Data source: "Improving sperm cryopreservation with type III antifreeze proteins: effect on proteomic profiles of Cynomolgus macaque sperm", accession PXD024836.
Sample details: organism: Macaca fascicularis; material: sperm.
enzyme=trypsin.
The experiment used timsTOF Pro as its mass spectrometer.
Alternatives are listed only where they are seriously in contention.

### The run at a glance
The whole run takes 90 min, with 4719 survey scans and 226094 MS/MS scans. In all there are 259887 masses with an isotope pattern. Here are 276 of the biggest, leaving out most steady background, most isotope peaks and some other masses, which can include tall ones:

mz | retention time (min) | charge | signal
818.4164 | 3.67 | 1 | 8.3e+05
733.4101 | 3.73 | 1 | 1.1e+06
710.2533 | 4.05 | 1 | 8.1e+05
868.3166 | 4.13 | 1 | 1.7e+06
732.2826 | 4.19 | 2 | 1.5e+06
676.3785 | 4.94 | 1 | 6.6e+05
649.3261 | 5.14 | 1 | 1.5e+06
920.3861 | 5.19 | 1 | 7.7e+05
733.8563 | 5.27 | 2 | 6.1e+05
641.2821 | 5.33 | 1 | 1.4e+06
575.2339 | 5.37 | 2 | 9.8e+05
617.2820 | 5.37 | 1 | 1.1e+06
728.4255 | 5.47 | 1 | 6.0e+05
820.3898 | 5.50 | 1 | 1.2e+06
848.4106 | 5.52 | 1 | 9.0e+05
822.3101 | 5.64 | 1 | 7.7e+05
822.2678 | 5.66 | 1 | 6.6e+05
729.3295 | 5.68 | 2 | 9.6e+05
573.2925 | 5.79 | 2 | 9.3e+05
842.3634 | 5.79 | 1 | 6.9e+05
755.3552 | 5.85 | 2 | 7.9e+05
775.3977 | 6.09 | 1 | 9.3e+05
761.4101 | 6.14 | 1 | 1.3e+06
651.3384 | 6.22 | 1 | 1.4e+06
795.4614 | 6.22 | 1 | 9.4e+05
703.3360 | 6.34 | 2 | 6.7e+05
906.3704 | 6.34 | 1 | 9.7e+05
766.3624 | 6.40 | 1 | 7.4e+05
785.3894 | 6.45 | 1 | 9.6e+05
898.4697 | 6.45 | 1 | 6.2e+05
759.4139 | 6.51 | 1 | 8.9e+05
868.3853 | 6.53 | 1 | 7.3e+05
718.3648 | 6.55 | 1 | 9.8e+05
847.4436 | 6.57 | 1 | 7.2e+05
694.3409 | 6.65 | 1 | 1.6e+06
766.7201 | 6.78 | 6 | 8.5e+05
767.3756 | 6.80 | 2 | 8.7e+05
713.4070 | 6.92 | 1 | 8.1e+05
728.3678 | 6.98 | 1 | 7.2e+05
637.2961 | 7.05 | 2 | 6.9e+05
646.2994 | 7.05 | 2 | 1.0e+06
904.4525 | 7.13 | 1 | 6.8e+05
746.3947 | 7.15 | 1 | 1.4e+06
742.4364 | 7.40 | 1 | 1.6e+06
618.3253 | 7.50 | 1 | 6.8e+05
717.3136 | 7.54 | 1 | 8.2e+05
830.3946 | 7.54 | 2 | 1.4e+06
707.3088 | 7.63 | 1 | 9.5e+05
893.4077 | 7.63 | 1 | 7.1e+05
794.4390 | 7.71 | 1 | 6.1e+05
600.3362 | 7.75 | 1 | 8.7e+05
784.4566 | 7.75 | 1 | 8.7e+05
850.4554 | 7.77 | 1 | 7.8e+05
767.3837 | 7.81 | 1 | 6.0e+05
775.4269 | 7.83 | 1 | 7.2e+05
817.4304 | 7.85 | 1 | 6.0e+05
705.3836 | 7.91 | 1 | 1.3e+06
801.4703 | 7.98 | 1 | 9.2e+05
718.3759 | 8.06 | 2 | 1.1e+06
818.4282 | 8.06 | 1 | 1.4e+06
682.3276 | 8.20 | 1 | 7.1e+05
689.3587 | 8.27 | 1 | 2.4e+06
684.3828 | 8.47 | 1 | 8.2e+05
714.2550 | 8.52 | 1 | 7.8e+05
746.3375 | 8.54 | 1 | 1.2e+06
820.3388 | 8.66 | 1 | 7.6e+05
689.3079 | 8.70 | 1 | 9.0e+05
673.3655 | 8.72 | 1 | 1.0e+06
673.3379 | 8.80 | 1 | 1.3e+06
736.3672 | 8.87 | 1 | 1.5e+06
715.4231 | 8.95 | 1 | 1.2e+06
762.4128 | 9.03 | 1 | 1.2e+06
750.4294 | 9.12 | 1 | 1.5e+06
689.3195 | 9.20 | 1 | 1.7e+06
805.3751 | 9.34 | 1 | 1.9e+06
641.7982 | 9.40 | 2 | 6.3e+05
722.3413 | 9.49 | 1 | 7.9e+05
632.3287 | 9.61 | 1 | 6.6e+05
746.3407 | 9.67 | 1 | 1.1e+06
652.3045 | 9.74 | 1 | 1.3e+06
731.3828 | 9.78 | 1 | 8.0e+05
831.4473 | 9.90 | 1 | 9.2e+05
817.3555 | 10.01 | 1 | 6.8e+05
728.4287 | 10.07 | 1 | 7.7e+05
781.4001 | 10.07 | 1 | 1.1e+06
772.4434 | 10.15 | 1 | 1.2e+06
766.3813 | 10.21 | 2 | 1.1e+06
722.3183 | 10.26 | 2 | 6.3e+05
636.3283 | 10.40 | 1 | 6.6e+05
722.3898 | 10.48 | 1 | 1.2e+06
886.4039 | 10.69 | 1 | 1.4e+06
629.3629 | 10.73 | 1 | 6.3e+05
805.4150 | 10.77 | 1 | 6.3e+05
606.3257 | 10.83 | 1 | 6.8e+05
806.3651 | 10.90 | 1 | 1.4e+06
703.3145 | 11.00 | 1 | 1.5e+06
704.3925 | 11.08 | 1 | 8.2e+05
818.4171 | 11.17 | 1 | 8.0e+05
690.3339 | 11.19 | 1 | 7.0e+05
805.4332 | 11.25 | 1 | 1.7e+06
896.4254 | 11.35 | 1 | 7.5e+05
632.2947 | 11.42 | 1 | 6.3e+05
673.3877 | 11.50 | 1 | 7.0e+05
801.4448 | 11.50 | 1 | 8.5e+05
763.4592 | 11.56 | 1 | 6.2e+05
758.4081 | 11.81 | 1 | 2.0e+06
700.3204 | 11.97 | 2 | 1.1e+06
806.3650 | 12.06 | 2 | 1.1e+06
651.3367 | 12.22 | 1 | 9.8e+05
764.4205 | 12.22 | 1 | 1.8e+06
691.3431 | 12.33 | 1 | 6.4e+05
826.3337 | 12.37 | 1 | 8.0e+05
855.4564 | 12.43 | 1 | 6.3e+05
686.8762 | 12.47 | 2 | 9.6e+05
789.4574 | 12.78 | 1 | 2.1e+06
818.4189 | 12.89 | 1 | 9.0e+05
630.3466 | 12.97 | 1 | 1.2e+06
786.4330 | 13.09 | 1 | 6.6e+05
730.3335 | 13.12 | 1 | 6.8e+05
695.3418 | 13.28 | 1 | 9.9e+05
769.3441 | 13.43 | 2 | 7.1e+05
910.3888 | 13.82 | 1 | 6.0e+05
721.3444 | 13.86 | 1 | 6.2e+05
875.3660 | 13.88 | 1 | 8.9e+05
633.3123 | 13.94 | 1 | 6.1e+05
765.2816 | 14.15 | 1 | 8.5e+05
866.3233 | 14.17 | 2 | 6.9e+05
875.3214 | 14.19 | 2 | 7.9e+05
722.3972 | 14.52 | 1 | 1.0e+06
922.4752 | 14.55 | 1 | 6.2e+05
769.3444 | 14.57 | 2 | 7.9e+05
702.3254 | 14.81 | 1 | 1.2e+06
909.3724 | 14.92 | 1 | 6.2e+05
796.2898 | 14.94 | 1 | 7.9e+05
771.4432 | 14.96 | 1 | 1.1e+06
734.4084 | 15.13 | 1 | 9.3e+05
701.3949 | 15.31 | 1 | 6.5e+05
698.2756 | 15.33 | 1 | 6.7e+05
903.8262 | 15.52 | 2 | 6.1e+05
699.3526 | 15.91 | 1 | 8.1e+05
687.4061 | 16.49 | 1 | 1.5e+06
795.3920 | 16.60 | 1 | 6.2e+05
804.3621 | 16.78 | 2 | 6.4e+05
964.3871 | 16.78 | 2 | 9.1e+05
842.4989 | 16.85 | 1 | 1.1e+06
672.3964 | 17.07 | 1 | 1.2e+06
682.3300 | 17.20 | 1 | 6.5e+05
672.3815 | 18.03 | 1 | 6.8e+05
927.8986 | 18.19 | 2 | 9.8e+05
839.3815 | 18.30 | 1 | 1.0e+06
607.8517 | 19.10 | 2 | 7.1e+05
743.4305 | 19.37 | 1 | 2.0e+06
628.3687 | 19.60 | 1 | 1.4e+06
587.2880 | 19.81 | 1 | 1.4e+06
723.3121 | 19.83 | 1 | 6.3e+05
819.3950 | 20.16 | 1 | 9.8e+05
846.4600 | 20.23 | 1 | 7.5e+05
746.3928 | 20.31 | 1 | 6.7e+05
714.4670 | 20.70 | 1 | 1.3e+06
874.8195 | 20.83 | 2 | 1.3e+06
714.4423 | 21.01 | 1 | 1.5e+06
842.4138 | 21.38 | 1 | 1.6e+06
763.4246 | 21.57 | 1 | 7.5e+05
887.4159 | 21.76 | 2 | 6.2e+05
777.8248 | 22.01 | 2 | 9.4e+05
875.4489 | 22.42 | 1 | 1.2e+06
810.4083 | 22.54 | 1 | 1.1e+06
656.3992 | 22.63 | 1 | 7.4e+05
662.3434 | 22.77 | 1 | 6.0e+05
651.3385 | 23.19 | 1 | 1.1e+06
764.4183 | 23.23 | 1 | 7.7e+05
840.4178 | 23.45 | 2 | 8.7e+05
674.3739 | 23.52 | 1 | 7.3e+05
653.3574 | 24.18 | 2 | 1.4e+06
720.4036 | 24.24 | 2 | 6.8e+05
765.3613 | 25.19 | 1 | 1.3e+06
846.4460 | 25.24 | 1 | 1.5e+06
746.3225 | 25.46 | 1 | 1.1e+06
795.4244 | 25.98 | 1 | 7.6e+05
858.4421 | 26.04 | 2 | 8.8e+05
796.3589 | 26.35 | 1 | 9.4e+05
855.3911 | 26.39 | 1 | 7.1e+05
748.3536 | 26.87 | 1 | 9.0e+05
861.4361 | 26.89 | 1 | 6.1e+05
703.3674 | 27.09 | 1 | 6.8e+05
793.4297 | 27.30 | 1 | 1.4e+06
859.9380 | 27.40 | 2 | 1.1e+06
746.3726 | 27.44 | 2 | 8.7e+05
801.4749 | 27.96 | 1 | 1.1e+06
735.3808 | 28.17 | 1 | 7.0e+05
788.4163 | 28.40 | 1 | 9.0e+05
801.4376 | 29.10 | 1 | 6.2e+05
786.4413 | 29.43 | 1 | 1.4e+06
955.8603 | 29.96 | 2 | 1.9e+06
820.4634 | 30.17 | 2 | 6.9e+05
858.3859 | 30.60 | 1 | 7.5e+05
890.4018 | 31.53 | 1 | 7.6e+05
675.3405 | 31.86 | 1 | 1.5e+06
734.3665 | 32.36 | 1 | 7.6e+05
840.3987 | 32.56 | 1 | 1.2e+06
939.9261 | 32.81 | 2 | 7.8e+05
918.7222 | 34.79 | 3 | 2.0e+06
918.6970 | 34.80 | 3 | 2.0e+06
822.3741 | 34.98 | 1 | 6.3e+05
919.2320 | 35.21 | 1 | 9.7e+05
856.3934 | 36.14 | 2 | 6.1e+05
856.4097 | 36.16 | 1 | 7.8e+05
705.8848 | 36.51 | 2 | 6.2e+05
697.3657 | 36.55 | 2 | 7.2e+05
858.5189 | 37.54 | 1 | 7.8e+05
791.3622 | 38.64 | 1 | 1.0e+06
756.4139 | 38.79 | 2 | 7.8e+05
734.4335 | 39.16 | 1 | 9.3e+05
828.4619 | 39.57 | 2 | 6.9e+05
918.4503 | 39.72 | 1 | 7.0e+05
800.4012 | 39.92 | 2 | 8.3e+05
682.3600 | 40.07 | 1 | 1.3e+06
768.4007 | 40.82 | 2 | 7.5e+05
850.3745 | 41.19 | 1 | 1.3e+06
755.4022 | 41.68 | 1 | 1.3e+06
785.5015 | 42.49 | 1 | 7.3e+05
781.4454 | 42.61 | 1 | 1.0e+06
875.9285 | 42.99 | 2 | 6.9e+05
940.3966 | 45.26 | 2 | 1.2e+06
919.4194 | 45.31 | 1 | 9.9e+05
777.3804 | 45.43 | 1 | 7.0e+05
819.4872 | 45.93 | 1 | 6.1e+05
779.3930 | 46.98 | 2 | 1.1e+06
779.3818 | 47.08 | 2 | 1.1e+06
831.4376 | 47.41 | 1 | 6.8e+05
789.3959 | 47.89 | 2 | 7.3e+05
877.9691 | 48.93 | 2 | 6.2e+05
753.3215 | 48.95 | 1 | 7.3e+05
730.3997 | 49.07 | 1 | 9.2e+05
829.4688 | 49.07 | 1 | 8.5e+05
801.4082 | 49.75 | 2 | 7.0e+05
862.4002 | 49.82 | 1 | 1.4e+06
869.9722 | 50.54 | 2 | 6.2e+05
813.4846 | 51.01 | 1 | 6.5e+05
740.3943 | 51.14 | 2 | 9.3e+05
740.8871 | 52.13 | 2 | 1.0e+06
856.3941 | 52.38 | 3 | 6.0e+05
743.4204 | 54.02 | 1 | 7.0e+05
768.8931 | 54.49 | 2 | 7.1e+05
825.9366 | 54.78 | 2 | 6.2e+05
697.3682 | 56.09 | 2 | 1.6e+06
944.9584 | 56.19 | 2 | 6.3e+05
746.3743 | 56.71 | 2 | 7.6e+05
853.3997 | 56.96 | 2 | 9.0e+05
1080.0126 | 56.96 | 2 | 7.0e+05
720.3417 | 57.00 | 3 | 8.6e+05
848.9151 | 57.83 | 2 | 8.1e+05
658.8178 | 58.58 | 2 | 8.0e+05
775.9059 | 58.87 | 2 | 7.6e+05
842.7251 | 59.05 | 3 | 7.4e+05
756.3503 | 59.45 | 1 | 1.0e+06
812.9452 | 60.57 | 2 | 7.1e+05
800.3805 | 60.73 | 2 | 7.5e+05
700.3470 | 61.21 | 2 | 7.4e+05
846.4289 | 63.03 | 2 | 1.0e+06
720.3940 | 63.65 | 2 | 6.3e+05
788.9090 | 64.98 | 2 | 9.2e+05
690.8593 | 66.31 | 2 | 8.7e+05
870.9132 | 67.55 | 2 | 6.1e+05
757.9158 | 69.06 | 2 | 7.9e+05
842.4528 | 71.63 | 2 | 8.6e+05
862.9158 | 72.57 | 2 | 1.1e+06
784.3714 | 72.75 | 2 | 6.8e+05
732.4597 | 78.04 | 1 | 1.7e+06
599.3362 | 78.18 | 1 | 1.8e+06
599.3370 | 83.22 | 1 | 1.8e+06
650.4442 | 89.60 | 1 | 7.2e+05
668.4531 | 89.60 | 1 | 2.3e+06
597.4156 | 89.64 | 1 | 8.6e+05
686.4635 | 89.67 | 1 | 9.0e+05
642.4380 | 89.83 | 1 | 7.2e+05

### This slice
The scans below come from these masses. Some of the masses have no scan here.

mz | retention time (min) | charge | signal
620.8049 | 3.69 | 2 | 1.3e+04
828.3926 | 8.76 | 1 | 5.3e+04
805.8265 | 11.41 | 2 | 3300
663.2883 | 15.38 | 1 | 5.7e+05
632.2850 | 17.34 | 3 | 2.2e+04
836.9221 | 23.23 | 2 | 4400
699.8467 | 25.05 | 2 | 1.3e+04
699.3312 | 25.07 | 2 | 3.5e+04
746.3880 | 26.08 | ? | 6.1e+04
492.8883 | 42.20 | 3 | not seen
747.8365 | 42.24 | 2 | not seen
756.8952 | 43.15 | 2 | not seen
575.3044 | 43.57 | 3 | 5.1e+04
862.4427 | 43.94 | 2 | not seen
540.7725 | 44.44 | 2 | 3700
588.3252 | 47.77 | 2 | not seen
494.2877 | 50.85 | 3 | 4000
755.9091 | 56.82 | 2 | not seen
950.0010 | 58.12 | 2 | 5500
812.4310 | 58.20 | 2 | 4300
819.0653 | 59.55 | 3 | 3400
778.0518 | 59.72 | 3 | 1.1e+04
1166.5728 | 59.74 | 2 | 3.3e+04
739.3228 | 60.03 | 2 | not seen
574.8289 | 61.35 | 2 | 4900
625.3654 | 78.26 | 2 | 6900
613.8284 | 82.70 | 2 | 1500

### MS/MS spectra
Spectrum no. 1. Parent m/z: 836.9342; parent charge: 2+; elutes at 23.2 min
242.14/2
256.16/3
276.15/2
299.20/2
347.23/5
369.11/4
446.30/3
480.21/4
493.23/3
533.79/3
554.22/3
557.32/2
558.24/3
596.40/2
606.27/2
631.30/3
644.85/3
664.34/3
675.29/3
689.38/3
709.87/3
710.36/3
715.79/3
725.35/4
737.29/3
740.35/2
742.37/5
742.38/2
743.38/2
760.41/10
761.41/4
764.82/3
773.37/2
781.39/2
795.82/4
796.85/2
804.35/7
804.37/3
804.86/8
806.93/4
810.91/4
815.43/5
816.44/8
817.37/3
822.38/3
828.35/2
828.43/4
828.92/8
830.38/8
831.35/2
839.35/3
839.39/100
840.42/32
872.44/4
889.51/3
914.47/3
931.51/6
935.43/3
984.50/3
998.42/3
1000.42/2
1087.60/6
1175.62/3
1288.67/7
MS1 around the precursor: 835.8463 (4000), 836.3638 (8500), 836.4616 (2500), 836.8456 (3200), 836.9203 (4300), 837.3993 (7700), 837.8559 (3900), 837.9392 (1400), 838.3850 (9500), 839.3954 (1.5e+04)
Fragment matches:
347.23	y3 +ISK
446.30	y4 +V
689.38	y6 +NE
760.41	y7 +A
931.51	y8 +K[Carbamyl]
1087.60	y10 +GV
1288.67	y12 +NS
644.85	y12++
256.16	b3 +ALA
742.37	b8
984.50	b10 +K[Carbamyl]A
557.32	y5-H2O
743.38	y7-NH3
914.47	y8-NH3
725.35	b8-NH3
828.43	p-NH3++
Ranking:
- ALAENSGVK[Carbamyl]ANEVISK - 0.90

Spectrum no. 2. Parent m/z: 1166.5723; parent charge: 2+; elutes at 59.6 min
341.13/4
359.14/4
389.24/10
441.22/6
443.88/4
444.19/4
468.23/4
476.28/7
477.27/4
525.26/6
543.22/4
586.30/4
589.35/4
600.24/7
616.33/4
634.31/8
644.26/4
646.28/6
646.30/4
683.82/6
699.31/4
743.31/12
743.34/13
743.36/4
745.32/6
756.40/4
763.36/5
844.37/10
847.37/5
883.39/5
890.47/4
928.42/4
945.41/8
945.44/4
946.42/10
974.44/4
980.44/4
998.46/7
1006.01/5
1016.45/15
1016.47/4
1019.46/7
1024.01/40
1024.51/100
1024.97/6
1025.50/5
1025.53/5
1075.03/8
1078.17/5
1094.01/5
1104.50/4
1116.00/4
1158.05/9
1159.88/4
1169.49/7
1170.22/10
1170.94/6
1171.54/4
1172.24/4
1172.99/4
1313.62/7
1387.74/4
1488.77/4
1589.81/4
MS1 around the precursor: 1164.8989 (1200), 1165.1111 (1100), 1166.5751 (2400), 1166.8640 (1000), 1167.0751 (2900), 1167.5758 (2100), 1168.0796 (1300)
Fragment matches:
389.24	y3 +ELK
476.28	y4 +S
589.35	y5 +L
890.47	y8 +EAT
1387.74	y13
1488.77	y14 +T
1589.81	y15 +T
1024.01	y19++
543.22	b5
644.26	b6 +T
743.34	b7 +V
844.37	b8 +T
945.44	b9 +T
1016.47	b10 +A
1313.62	b13 +SPL
998.46	b10-H2O
1158.05	p-NH3++
341.13	PC[Carbamidomethyl]T-H2O internal
359.14	PC[Carbamidomethyl]T internal
Ranking:
- GEVPC[Carbamidomethyl]TVTTASPLEEATLSELK - 0.99

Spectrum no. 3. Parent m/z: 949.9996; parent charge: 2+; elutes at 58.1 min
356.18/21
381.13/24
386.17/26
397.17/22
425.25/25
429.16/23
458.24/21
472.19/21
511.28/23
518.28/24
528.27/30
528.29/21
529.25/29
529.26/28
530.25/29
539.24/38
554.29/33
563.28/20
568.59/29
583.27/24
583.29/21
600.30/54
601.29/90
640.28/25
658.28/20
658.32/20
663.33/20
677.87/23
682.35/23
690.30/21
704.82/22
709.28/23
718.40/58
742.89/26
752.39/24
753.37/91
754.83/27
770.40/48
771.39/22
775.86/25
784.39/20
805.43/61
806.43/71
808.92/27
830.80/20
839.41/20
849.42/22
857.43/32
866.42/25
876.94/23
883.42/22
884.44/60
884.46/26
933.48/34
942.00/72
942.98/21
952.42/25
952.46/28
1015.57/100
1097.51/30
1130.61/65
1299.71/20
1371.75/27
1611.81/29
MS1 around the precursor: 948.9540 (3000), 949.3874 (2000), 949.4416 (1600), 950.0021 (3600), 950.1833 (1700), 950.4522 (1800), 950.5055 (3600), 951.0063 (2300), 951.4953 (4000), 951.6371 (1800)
Fragment matches:
518.28	y4
718.40	y6 +TV
805.43	y7 +S
1015.57	y9 +PI
1299.71	y12 +GLN
742.89	y14++ +NA
529.26	b5
600.30	b6 +A
770.40	b8 +GL
884.46	b9 +N
1611.81	b16
583.27	b6-NH3
640.28	b7-NH3
752.39	b8-H2O
753.37	b8-NH3
866.42	b9-H2O
Ranking:
- TLAENAGLNPISTVTELR - 0.99

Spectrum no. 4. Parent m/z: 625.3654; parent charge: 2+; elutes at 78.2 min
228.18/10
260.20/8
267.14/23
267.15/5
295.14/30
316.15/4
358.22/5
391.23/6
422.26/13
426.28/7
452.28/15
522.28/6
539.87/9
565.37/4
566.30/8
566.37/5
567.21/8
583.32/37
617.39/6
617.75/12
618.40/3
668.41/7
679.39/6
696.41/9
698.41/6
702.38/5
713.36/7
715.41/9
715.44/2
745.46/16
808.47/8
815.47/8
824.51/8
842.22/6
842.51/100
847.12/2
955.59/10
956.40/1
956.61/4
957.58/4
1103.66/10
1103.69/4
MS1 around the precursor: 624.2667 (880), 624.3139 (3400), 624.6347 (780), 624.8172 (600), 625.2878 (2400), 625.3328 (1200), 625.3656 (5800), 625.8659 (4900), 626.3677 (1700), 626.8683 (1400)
Fragment matches:
260.20	y2 +IK
391.23	y3 +M
745.46	y6 +QLI
842.51	y7 +P
955.59	y8 +I
295.14	b2 +FF
267.15	a2
452.28	IPQL internal
583.32	PQLIM internal
Ranking:
- FFIPQLIMIK - 0.99

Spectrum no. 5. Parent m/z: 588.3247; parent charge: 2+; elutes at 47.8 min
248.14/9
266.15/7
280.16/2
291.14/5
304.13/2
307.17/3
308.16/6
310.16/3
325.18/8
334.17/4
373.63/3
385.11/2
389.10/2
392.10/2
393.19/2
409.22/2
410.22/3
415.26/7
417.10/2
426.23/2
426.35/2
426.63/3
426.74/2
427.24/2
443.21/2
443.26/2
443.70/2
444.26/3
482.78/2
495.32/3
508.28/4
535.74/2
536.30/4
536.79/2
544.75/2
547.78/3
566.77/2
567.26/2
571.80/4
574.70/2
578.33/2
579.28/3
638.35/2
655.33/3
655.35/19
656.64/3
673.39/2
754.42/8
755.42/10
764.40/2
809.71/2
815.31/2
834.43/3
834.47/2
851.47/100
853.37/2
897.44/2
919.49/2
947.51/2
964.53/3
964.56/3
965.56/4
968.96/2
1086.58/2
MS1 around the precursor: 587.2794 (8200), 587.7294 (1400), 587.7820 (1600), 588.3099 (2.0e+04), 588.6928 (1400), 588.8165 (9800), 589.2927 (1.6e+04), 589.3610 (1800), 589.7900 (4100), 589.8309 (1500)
Fragment matches:
409.22	y3 +YAR
508.28	y4 +V
655.35	y5 +F
754.42	y6 +V
851.47	y7 +P
426.23	y7++
964.56	y8 +L
482.78	y8++
325.18	b3 +NPL
834.43	y7-NH3
947.51	y8-NH3
307.17	b3-H2O
308.16	b3-NH3
334.17	VYA internal
443.26	PVFV internal
965.56	y8 isotope
Ranking:
- NPLPVFVYAR - 0.99

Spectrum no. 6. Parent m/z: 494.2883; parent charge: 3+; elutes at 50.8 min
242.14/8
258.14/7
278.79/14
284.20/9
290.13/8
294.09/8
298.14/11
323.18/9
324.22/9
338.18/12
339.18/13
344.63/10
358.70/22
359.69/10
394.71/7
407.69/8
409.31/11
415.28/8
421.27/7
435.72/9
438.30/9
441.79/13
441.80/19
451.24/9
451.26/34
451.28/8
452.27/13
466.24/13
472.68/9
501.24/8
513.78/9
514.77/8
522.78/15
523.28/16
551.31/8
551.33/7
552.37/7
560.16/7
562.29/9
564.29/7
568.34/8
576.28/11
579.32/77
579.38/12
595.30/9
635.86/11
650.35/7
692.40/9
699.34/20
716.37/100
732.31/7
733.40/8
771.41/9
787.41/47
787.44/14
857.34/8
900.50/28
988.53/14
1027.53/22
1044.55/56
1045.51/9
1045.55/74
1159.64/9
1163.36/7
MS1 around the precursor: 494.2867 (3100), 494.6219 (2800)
Fragment matches:
338.18	y2 +YR
451.26	y3 +I
579.32	y4 +Q
716.37	y5 +H
358.70	y5++
787.41	y6 +A
900.50	y7 +L
1044.55	y9 +GS
522.78	y9++
635.86	y11++ +LL
692.40	y12++ +I
324.22	b3 +PIL
562.29	y4-NH3
699.34	y5-NH3
1027.53	y9-NH3
513.78	y9-H2O++
258.14	LGS internal
Ranking:
- PILLGSLAHQIYR - 0.99

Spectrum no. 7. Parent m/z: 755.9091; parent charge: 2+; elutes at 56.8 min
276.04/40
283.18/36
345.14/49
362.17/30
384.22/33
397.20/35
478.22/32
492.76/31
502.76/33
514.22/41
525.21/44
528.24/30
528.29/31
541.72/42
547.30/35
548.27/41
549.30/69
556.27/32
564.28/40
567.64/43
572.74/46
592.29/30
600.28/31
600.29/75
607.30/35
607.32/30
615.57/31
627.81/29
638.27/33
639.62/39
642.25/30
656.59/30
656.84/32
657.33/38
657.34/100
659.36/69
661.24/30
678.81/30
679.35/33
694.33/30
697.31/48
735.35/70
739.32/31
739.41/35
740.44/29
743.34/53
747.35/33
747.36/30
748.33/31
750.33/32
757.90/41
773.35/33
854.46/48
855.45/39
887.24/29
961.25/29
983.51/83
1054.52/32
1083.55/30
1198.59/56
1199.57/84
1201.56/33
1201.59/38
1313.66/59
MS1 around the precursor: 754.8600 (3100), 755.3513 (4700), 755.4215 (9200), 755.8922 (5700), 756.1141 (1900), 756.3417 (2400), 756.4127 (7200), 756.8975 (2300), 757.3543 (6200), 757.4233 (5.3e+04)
Fragment matches:
659.36	y5
855.45	y7 +N[Ammonia-loss]V
983.51	y8 +Q
1199.57	y10 +SE
600.29	y10++
656.84	y11++ +I
528.29	b5
740.44	y6-H2O
548.27	y9-NH3++
735.35	b7-H2O
Ranking:
- VVISEQN[Ammonia-loss]VEELLR - 0.40

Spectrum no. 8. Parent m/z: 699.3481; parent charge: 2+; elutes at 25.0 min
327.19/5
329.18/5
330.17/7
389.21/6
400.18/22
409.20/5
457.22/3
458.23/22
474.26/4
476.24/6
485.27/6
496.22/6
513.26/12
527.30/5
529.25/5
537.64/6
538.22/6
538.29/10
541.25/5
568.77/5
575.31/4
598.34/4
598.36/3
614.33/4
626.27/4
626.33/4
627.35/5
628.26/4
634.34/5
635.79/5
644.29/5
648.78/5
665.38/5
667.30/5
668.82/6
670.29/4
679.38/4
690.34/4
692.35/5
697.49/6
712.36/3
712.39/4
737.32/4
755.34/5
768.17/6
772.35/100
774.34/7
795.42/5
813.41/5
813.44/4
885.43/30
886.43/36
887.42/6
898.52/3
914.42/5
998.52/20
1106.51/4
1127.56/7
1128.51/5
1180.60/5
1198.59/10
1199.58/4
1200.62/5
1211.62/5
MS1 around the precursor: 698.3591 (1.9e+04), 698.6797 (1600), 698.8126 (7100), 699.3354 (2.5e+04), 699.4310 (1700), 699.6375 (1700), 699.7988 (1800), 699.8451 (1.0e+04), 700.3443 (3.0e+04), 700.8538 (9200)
Fragment matches:
458.23	y4
644.29	y6 +AD
772.35	y8 +GA
885.43	y9 +L
998.52	y10 +L
1127.56	y11 +E
1198.59	y12 +A
400.18	b4
513.26	b5 +L
485.27	a5
690.34	p-H2O++
Ranking:
- AQAELLGAADEAT[Dehydrated]R - 0.50
- AQAELLGAAD[Dehydrated]EATR - 0.25
- AQAELLGAADE[Dehydrated]ATR - 0.10
Positional isomers that this scan does not fully resolve.

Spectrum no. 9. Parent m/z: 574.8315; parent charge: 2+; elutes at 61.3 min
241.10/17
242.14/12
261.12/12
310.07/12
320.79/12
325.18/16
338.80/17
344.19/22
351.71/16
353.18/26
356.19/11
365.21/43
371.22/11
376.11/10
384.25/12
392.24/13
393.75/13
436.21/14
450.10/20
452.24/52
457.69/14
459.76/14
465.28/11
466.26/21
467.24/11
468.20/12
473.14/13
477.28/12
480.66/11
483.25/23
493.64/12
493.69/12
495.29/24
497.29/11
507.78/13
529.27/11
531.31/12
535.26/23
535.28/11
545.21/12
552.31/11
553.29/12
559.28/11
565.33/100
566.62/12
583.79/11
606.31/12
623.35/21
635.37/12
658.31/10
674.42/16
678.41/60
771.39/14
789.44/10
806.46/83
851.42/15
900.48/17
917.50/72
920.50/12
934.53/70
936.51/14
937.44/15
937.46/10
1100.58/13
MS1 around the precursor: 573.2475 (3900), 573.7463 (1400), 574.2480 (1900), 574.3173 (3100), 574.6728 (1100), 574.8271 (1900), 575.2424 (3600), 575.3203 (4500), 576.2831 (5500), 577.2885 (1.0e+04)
Fragment matches:
365.21	y3 +AFK
452.24	y4 +S
565.33	y5 +L
678.41	y6 +I
806.46	y7 +Q
934.53	y8 +Q
789.44	y7-NH3
917.50	y8-NH3
325.18	b3-H2O
Ranking:
- TLQQILSAFK - 0.99

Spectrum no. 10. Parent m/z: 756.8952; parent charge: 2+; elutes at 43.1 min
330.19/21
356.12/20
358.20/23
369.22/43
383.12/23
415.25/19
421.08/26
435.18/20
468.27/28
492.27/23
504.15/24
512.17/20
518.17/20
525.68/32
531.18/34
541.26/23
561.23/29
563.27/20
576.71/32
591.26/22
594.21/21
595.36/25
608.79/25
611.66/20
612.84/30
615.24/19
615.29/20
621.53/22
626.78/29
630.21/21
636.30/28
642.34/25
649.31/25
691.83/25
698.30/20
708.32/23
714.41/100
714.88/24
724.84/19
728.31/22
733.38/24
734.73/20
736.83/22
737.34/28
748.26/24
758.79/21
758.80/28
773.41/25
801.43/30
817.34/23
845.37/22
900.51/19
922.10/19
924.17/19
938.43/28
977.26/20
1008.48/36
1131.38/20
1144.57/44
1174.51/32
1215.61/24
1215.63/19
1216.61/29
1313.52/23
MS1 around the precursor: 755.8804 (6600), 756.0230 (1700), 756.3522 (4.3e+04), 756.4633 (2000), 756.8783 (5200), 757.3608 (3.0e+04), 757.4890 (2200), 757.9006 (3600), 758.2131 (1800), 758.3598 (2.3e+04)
Fragment matches:
714.41	y6
801.43	y7 +S
900.51	y8 +V
1144.57	y10 +N[Deamidated]E
1215.63	y11 +A
369.22	b4
Ranking:
- SPLAN[Deamidated]EVSPETVLR - 0.65

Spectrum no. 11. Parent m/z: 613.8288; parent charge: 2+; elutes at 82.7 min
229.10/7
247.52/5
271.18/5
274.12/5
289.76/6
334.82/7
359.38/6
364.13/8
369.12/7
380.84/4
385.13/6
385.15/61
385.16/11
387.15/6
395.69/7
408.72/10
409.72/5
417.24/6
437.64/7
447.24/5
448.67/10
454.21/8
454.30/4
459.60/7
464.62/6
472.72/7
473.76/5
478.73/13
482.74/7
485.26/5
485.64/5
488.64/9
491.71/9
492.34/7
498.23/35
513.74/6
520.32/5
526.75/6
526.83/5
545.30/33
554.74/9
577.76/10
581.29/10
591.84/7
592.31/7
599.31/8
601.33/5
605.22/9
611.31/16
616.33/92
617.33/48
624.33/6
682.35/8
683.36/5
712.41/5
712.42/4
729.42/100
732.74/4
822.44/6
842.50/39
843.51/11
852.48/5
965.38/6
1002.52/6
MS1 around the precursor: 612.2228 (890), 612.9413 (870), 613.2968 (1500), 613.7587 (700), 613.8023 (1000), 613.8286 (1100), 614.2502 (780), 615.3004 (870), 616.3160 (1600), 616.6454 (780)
Fragment matches:
417.24	y3 +EIR
545.30	y4 +Q
616.33	y5 +A
729.42	y6 +L
842.50	y7 +L
274.12	b2 +C[Carbamidomethyl]L
385.15	b3 +Q[Ammonia-loss]
498.23	b4 +L
611.31	b5 +L
682.35	b6 +A
599.31	y5-NH3
Ranking:
- C[Carbamidomethyl]LQ[Ammonia-loss]LLAQEIR - 0.75

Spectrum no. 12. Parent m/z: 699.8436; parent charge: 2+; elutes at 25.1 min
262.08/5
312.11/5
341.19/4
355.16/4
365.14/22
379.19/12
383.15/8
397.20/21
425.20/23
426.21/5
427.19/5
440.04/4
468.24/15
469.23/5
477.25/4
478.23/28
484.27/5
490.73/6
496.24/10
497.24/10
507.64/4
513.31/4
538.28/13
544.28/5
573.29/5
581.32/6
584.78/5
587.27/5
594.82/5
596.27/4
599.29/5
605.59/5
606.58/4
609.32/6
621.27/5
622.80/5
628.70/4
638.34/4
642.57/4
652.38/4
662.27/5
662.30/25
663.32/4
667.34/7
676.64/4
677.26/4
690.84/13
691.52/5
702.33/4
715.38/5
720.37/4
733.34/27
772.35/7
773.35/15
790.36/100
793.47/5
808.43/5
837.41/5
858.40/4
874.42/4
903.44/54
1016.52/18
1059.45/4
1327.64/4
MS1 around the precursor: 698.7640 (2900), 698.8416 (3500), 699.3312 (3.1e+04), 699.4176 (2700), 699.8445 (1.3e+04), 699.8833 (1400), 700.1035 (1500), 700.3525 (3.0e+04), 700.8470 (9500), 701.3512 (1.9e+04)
Fragment matches:
662.30	y6
733.34	y7 +A
790.36	y8 +G
903.44	y9 +L
573.29	y11++ +EL
1327.64	y13 +Q[Ammonia-loss]A
383.15	b4
496.24	b5 +L
609.32	b6 +L
772.35	y8-H2O
365.14	b4-H2O
478.23	b5-H2O
355.16	a4
468.24	a5
581.32	a6
690.84	p-H2O++
312.11	Q[Ammonia-loss]AE internal
425.20	Q[Ammonia-loss]AEL internal
Ranking:
- AQ[Ammonia-loss]AELLGAADEATR - 0.70

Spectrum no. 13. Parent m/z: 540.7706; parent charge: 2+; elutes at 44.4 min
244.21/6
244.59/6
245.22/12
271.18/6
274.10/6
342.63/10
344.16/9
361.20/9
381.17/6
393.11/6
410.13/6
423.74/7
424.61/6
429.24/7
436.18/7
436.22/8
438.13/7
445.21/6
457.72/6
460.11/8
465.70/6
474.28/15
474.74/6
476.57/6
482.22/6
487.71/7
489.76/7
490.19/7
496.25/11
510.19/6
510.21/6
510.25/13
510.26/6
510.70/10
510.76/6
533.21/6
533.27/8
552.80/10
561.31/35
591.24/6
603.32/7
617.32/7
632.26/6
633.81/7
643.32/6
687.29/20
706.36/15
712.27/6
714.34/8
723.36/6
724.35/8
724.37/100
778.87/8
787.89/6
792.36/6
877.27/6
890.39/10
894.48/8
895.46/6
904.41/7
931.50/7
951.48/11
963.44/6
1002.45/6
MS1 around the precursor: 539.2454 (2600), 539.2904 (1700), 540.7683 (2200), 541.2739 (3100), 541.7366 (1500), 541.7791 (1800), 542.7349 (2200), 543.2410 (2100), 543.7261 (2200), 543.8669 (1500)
Fragment matches:
361.20	y2 +WR
474.28	y3 +L
561.31	y4 +S
724.37	y5 +Y
894.48	y7 +GI
951.48	y8 +G
344.16	y2-NH3
706.36	y5-H2O
Ranking:
- EGGIYSLWR - 0.99

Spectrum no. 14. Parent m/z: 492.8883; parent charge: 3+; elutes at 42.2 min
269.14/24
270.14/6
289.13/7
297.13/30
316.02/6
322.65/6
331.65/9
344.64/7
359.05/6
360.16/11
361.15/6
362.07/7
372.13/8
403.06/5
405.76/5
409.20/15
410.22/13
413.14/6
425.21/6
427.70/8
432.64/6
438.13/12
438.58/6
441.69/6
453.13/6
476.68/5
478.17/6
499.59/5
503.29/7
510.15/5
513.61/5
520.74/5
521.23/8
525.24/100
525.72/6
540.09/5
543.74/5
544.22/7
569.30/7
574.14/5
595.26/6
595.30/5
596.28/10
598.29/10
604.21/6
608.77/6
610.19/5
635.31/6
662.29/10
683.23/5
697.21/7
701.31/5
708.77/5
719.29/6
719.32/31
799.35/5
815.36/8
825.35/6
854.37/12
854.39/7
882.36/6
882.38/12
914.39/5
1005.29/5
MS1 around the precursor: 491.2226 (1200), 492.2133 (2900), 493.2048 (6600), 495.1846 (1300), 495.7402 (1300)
Fragment matches:
409.20	y3 +FDK
815.36	y6 +GYW
525.24	b4
662.29	b5 +H
331.65	b5++
719.32	b6 +G
360.16	b6++
882.38	b7 +Y
441.69	b7++
289.13	y4-H2O++
297.13	b2-H2O
410.22	b3-H2O
322.65	b5-H2O++
701.31	b6-H2O
544.22	HGYW internal
Ranking:
- QWID[Dehydrated]HGYWFDK - 0.75

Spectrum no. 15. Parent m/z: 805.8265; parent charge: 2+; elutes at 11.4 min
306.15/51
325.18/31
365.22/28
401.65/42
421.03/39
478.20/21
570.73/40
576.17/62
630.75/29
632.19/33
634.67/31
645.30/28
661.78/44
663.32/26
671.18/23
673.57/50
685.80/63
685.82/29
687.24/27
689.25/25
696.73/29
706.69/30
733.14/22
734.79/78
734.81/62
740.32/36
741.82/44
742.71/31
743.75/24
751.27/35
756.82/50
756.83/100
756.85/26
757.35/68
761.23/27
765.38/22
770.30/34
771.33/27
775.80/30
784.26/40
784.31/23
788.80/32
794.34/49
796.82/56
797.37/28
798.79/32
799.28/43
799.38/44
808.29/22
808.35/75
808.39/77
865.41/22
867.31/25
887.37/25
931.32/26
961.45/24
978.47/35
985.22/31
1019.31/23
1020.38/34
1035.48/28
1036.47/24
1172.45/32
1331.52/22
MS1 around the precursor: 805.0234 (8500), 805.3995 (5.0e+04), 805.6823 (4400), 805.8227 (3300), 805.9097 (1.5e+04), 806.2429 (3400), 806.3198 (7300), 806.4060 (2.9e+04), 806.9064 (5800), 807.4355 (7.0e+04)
Fragment matches:
978.47	y9
1035.48	y10 +G
1331.52	y12 +S[Phospho]E
734.81	y13++ +H
576.17	b5
1020.38	b10
645.30	y6-NH3
961.45	y9-NH3
685.82	y13-H3PO4++
478.20	b5-H3PO4
931.32	b9-H2O
1172.45	b12-H2O
756.85	p-H3PO4++
796.82	p-H2O++
Ranking:
- AAHS[Phospho]EGNTTAGLDMR - 0.70

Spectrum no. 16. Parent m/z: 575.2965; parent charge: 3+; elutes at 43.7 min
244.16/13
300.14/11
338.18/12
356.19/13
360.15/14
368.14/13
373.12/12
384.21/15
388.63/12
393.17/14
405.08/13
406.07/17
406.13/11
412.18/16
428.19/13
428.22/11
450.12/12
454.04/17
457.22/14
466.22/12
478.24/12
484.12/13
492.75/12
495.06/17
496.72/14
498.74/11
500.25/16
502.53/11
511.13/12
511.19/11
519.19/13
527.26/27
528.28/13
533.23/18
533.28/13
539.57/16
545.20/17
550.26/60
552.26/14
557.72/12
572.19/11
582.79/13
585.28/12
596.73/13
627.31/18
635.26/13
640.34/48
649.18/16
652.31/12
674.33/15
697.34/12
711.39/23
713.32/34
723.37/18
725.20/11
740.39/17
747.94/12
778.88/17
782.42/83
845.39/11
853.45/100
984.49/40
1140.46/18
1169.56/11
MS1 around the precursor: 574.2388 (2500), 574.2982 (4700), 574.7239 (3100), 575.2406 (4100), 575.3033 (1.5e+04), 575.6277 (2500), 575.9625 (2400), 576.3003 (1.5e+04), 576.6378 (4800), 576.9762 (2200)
Fragment matches:
527.26	y4
640.34	y5 +L
711.39	y6 +A
356.19	y6++
782.42	y7 +A
853.45	y8 +A
984.49	y9 +M
492.75	y9++
1169.56	y11 +GQ
585.28	y11++
740.39	b7
697.34	y13-H2O++
723.37	b7-NH3
Ranking:
- AQIELGQMAAALQSHR - 0.90

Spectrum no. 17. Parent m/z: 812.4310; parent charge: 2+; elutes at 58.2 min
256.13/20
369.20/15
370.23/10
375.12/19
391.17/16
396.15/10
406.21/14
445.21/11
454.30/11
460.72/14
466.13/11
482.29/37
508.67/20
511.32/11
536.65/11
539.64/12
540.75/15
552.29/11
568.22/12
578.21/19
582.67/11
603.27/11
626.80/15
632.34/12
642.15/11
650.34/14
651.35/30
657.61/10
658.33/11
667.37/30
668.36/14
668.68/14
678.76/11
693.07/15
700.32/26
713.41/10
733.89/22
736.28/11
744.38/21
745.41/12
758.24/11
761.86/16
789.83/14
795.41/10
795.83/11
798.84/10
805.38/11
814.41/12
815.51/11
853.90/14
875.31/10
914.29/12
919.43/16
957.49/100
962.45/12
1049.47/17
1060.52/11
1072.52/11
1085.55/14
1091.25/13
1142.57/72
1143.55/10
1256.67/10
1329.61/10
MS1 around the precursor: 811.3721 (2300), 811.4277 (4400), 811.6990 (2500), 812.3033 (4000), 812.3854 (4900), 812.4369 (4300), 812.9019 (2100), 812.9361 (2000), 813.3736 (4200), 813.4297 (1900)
Fragment matches:
745.41	y6
957.49	y8 +PD
1085.55	y9 +Q
1142.57	y10 +G
256.13	b3 +TGP
369.20	b4 +L
482.29	b5 +L
667.37	b7 +GQ
650.34	b7-NH3
Ranking:
- TGPLLGQPDSLELQR - 0.90

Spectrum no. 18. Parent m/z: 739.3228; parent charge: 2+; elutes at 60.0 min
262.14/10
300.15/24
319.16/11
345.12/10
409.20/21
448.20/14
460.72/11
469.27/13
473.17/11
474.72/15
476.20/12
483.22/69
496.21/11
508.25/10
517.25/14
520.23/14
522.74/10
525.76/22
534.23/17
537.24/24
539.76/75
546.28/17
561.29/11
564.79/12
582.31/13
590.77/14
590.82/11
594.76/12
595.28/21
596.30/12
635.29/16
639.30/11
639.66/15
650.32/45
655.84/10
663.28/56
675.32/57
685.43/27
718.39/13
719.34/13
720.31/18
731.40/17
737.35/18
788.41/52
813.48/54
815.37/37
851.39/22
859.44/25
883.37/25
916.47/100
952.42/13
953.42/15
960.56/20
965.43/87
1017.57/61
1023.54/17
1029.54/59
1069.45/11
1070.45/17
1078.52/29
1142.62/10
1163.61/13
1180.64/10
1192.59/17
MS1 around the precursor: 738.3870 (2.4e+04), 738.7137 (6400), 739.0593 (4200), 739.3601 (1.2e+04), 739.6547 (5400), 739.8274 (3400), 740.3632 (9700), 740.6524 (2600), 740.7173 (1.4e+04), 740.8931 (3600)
Fragment matches:
262.14	y2 +DK
409.20	y3 +F
595.28	y4 +W
815.37	y6 +GY
952.42	y7 +H
534.23	y8++ +D
590.77	y9++ +I
663.28	b5
720.31	b6 +G
883.37	b7 +Y
1069.45	b8 +W
635.29	a5
Ranking:
- [Gln->pyro-Glu]-QWIDHGYWFDK - 0.99

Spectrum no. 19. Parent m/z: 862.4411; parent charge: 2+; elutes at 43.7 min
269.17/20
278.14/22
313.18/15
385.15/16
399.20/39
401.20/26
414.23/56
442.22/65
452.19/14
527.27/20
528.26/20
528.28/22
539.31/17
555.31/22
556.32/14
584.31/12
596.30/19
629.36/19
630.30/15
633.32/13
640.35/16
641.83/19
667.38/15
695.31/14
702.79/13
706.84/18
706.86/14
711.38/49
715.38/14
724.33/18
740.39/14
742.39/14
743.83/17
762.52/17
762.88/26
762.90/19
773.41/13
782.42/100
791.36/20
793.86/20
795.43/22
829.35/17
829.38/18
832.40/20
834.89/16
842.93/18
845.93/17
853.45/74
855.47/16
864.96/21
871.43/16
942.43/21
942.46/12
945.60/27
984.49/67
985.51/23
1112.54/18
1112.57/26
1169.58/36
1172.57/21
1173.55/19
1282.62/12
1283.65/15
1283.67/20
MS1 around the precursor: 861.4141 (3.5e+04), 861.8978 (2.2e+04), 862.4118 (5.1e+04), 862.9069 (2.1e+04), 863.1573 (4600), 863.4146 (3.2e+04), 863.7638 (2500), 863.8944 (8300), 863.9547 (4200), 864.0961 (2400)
The same neutral mass as scan 16, at another charge and at about the same time. Shared peaks include scan 16's b7, y4, y5, y6, y7, y8, y9 and y11.
Fragment matches:
399.20	y3 +SHR
527.27	y4 +Q
640.35	y5 +L
711.38	y6 +A
782.42	y7 +A
853.45	y8 +A
984.49	y9 +M
1112.57	y10 +Q
1169.58	y11 +G
641.83	y12++ +L
762.90	y14++ +IE
313.18	b3 +AQI
442.22	b4 +E
555.31	b5 +L
740.39	b7 +GQ
871.43	b8 +M
942.46	b9 +A
633.32	y12-NH3++
414.23	a4
Ranking:
- AQIELGQMAAALQSHR - 0.99

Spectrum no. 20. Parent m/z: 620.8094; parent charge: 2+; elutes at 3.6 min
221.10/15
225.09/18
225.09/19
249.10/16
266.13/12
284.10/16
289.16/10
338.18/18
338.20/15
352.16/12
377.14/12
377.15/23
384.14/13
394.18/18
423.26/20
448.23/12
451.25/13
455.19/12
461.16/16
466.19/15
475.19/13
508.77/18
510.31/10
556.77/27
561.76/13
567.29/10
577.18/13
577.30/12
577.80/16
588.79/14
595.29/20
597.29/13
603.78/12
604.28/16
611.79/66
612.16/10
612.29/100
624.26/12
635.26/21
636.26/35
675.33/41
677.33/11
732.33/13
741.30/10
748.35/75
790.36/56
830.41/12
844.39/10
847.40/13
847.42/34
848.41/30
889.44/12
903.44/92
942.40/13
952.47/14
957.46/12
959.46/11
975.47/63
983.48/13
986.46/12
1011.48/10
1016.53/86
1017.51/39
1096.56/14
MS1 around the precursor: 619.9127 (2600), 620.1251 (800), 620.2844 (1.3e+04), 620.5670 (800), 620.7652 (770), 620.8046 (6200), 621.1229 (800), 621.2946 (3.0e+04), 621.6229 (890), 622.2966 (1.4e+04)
Fragment matches:
289.16	y2 +NR
675.33	y5 +KEE
790.36	y6 +D
903.44	y7 +I
1016.53	y8 +I
508.77	y8++
577.30	y9++ +H
225.09	b2 +SH
338.18	b3 +I
952.47	b8
611.79	p-H2O++
612.29	p-NH3++
577.80	y9++ isotope
Ranking:
- SHIIDKEENR - 0.99

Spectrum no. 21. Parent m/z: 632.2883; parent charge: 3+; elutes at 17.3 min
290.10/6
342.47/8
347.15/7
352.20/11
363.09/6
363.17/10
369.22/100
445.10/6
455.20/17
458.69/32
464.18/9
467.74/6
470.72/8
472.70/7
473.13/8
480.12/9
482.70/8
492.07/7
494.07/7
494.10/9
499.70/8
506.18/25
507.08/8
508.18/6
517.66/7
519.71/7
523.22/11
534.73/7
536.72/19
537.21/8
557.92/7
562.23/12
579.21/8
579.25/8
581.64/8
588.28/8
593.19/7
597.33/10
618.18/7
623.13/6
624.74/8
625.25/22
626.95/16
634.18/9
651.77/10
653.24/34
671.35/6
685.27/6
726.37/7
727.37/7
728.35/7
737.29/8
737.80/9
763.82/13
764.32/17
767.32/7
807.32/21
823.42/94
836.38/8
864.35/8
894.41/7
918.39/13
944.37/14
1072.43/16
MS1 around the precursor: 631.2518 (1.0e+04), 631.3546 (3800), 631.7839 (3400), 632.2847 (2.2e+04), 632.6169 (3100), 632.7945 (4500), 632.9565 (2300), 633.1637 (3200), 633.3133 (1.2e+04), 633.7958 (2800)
Fragment matches:
369.22	y3 +PPR
597.33	y5 +LD
726.37	y6 +E
823.42	y7 +P
506.18	b4
653.24	b5 +F
807.32	b7 +PG
944.37	b8 +H
472.70	b8++
1072.43	b9 +Q
536.72	b9++
763.82	b13++
352.20	y3-NH3
467.74	y8-NH3++
625.25	a5
764.32	b13++ isotope
Ranking:
- [Glu->pyro-Glu]-EPHC[Carbamidomethyl]FPGHQPELDPPR - 0.65

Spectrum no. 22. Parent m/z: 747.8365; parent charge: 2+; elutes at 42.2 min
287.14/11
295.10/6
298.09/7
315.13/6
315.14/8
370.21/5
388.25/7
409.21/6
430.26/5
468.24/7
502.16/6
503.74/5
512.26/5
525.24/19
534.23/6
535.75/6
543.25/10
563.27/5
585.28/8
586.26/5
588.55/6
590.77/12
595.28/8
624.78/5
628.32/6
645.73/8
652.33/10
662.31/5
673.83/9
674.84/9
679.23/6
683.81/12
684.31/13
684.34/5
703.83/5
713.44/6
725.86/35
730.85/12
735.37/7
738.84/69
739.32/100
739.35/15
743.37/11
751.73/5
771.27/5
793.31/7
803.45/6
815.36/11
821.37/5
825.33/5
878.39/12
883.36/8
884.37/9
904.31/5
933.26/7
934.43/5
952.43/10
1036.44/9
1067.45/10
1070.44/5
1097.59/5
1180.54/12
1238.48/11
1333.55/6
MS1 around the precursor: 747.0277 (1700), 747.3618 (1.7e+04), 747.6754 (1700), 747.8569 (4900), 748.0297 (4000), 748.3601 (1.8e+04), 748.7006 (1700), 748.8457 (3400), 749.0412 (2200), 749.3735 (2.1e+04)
Relative to scan 18, the neutral mass is about 17.03 Da heavier. Recurring here: that scan's y3, y4, y6, y7, y8++ and y9++.
Fragment matches:
409.21	y3 +FDK
595.28	y4 +W
815.36	y6 +GY
952.43	y7 +H
1067.45	y8 +D
534.23	y8++
1180.54	y9 +I
590.77	y9++
683.81	y10++ +W
315.14	b2 +QW
543.25	b4 +ID
934.43	y7-H2O
525.24	b4-H2O
662.31	b5-H2O
883.36	b7-NH3
287.14	a2
738.84	p-H2O++
739.32	p-NH3++
684.31	y10++ isotope
Ranking:
- QWIDHGYWFDK - 0.99

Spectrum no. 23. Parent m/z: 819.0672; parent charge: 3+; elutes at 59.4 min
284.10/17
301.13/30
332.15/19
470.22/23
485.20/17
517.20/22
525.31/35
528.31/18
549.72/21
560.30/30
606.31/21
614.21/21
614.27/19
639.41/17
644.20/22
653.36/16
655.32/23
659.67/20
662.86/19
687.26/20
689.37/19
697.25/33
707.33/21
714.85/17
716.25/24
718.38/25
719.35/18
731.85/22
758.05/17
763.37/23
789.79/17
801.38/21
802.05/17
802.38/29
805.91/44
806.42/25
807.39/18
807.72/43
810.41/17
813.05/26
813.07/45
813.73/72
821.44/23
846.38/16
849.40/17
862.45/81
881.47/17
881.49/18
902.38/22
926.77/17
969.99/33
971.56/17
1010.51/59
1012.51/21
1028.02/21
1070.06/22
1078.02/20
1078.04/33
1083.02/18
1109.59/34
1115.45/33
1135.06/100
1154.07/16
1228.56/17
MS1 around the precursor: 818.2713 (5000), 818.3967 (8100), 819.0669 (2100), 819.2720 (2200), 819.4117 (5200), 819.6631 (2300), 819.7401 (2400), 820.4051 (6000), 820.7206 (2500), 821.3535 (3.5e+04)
Fragment matches:
525.31	y5
881.49	y8 +DQL
1010.51	y9 +E
1109.59	y10 +V
805.91	y15++
862.45	y16++ +L
969.99	y18++ +NT
1078.04	y20++ +TD
1135.06	y21++ +N
301.13	b2 +WN
517.20	b4 +TD
902.38	b8
653.36	y12-H2O++
718.38	y13-NH3++
284.10	b2-NH3
614.21	b5-NH3
1115.45	b10-NH3
1228.56	b11-NH3
813.07	p-H2O+++
Ranking:
- WNTDNTLGTEITVEDQLAHGLK - 0.90

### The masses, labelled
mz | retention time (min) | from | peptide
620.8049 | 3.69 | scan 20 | SHIIDKEENR
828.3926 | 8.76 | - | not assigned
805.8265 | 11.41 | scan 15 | AAHS[Phospho]EGNTTAGLDMR (uncertain)
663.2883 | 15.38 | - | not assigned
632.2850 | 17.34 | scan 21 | [Glu->pyro-Glu]-EPHC[Carbamidomethyl]FPGHQPELDPPR (uncertain)
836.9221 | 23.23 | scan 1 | ALAENSGVK[Carbamyl]ANEVISK
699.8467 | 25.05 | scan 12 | AQ[Ammonia-loss]AELLGAADEATR (uncertain)
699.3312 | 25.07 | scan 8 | AQAELLGAADEAT[Dehydrated]R (site uncertain)
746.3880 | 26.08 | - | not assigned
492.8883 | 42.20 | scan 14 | QWID[Dehydrated]HGYWFDK (uncertain)
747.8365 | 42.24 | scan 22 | QWIDHGYWFDK
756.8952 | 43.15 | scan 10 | SPLAN[Deamidated]EVSPETVLR (uncertain)
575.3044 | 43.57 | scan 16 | AQIELGQMAAALQSHR
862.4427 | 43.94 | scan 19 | AQIELGQMAAALQSHR
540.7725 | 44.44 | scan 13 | EGGIYSLWR
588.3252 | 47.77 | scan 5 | NPLPVFVYAR
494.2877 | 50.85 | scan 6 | PILLGSLAHQIYR
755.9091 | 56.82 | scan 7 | VVISEQN[Ammonia-loss]VEELLR (only a guess)
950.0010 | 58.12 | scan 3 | TLAENAGLNPISTVTELR
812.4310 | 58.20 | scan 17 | TGPLLGQPDSLELQR
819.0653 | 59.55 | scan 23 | WNTDNTLGTEITVEDQLAHGLK
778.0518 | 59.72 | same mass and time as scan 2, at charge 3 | GEVPC[Carbamidomethyl]TVTTASPLEEATLSELK
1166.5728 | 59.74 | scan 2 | GEVPC[Carbamidomethyl]TVTTASPLEEATLSELK
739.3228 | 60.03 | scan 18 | [Gln->pyro-Glu]-QWIDHGYWFDK
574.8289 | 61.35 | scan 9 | TLQQILSAFK
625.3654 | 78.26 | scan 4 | FFIPQLIMIK
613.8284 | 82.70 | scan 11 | C[Carbamidomethyl]LQ[Ammonia-loss]LLAQEIR (uncertain)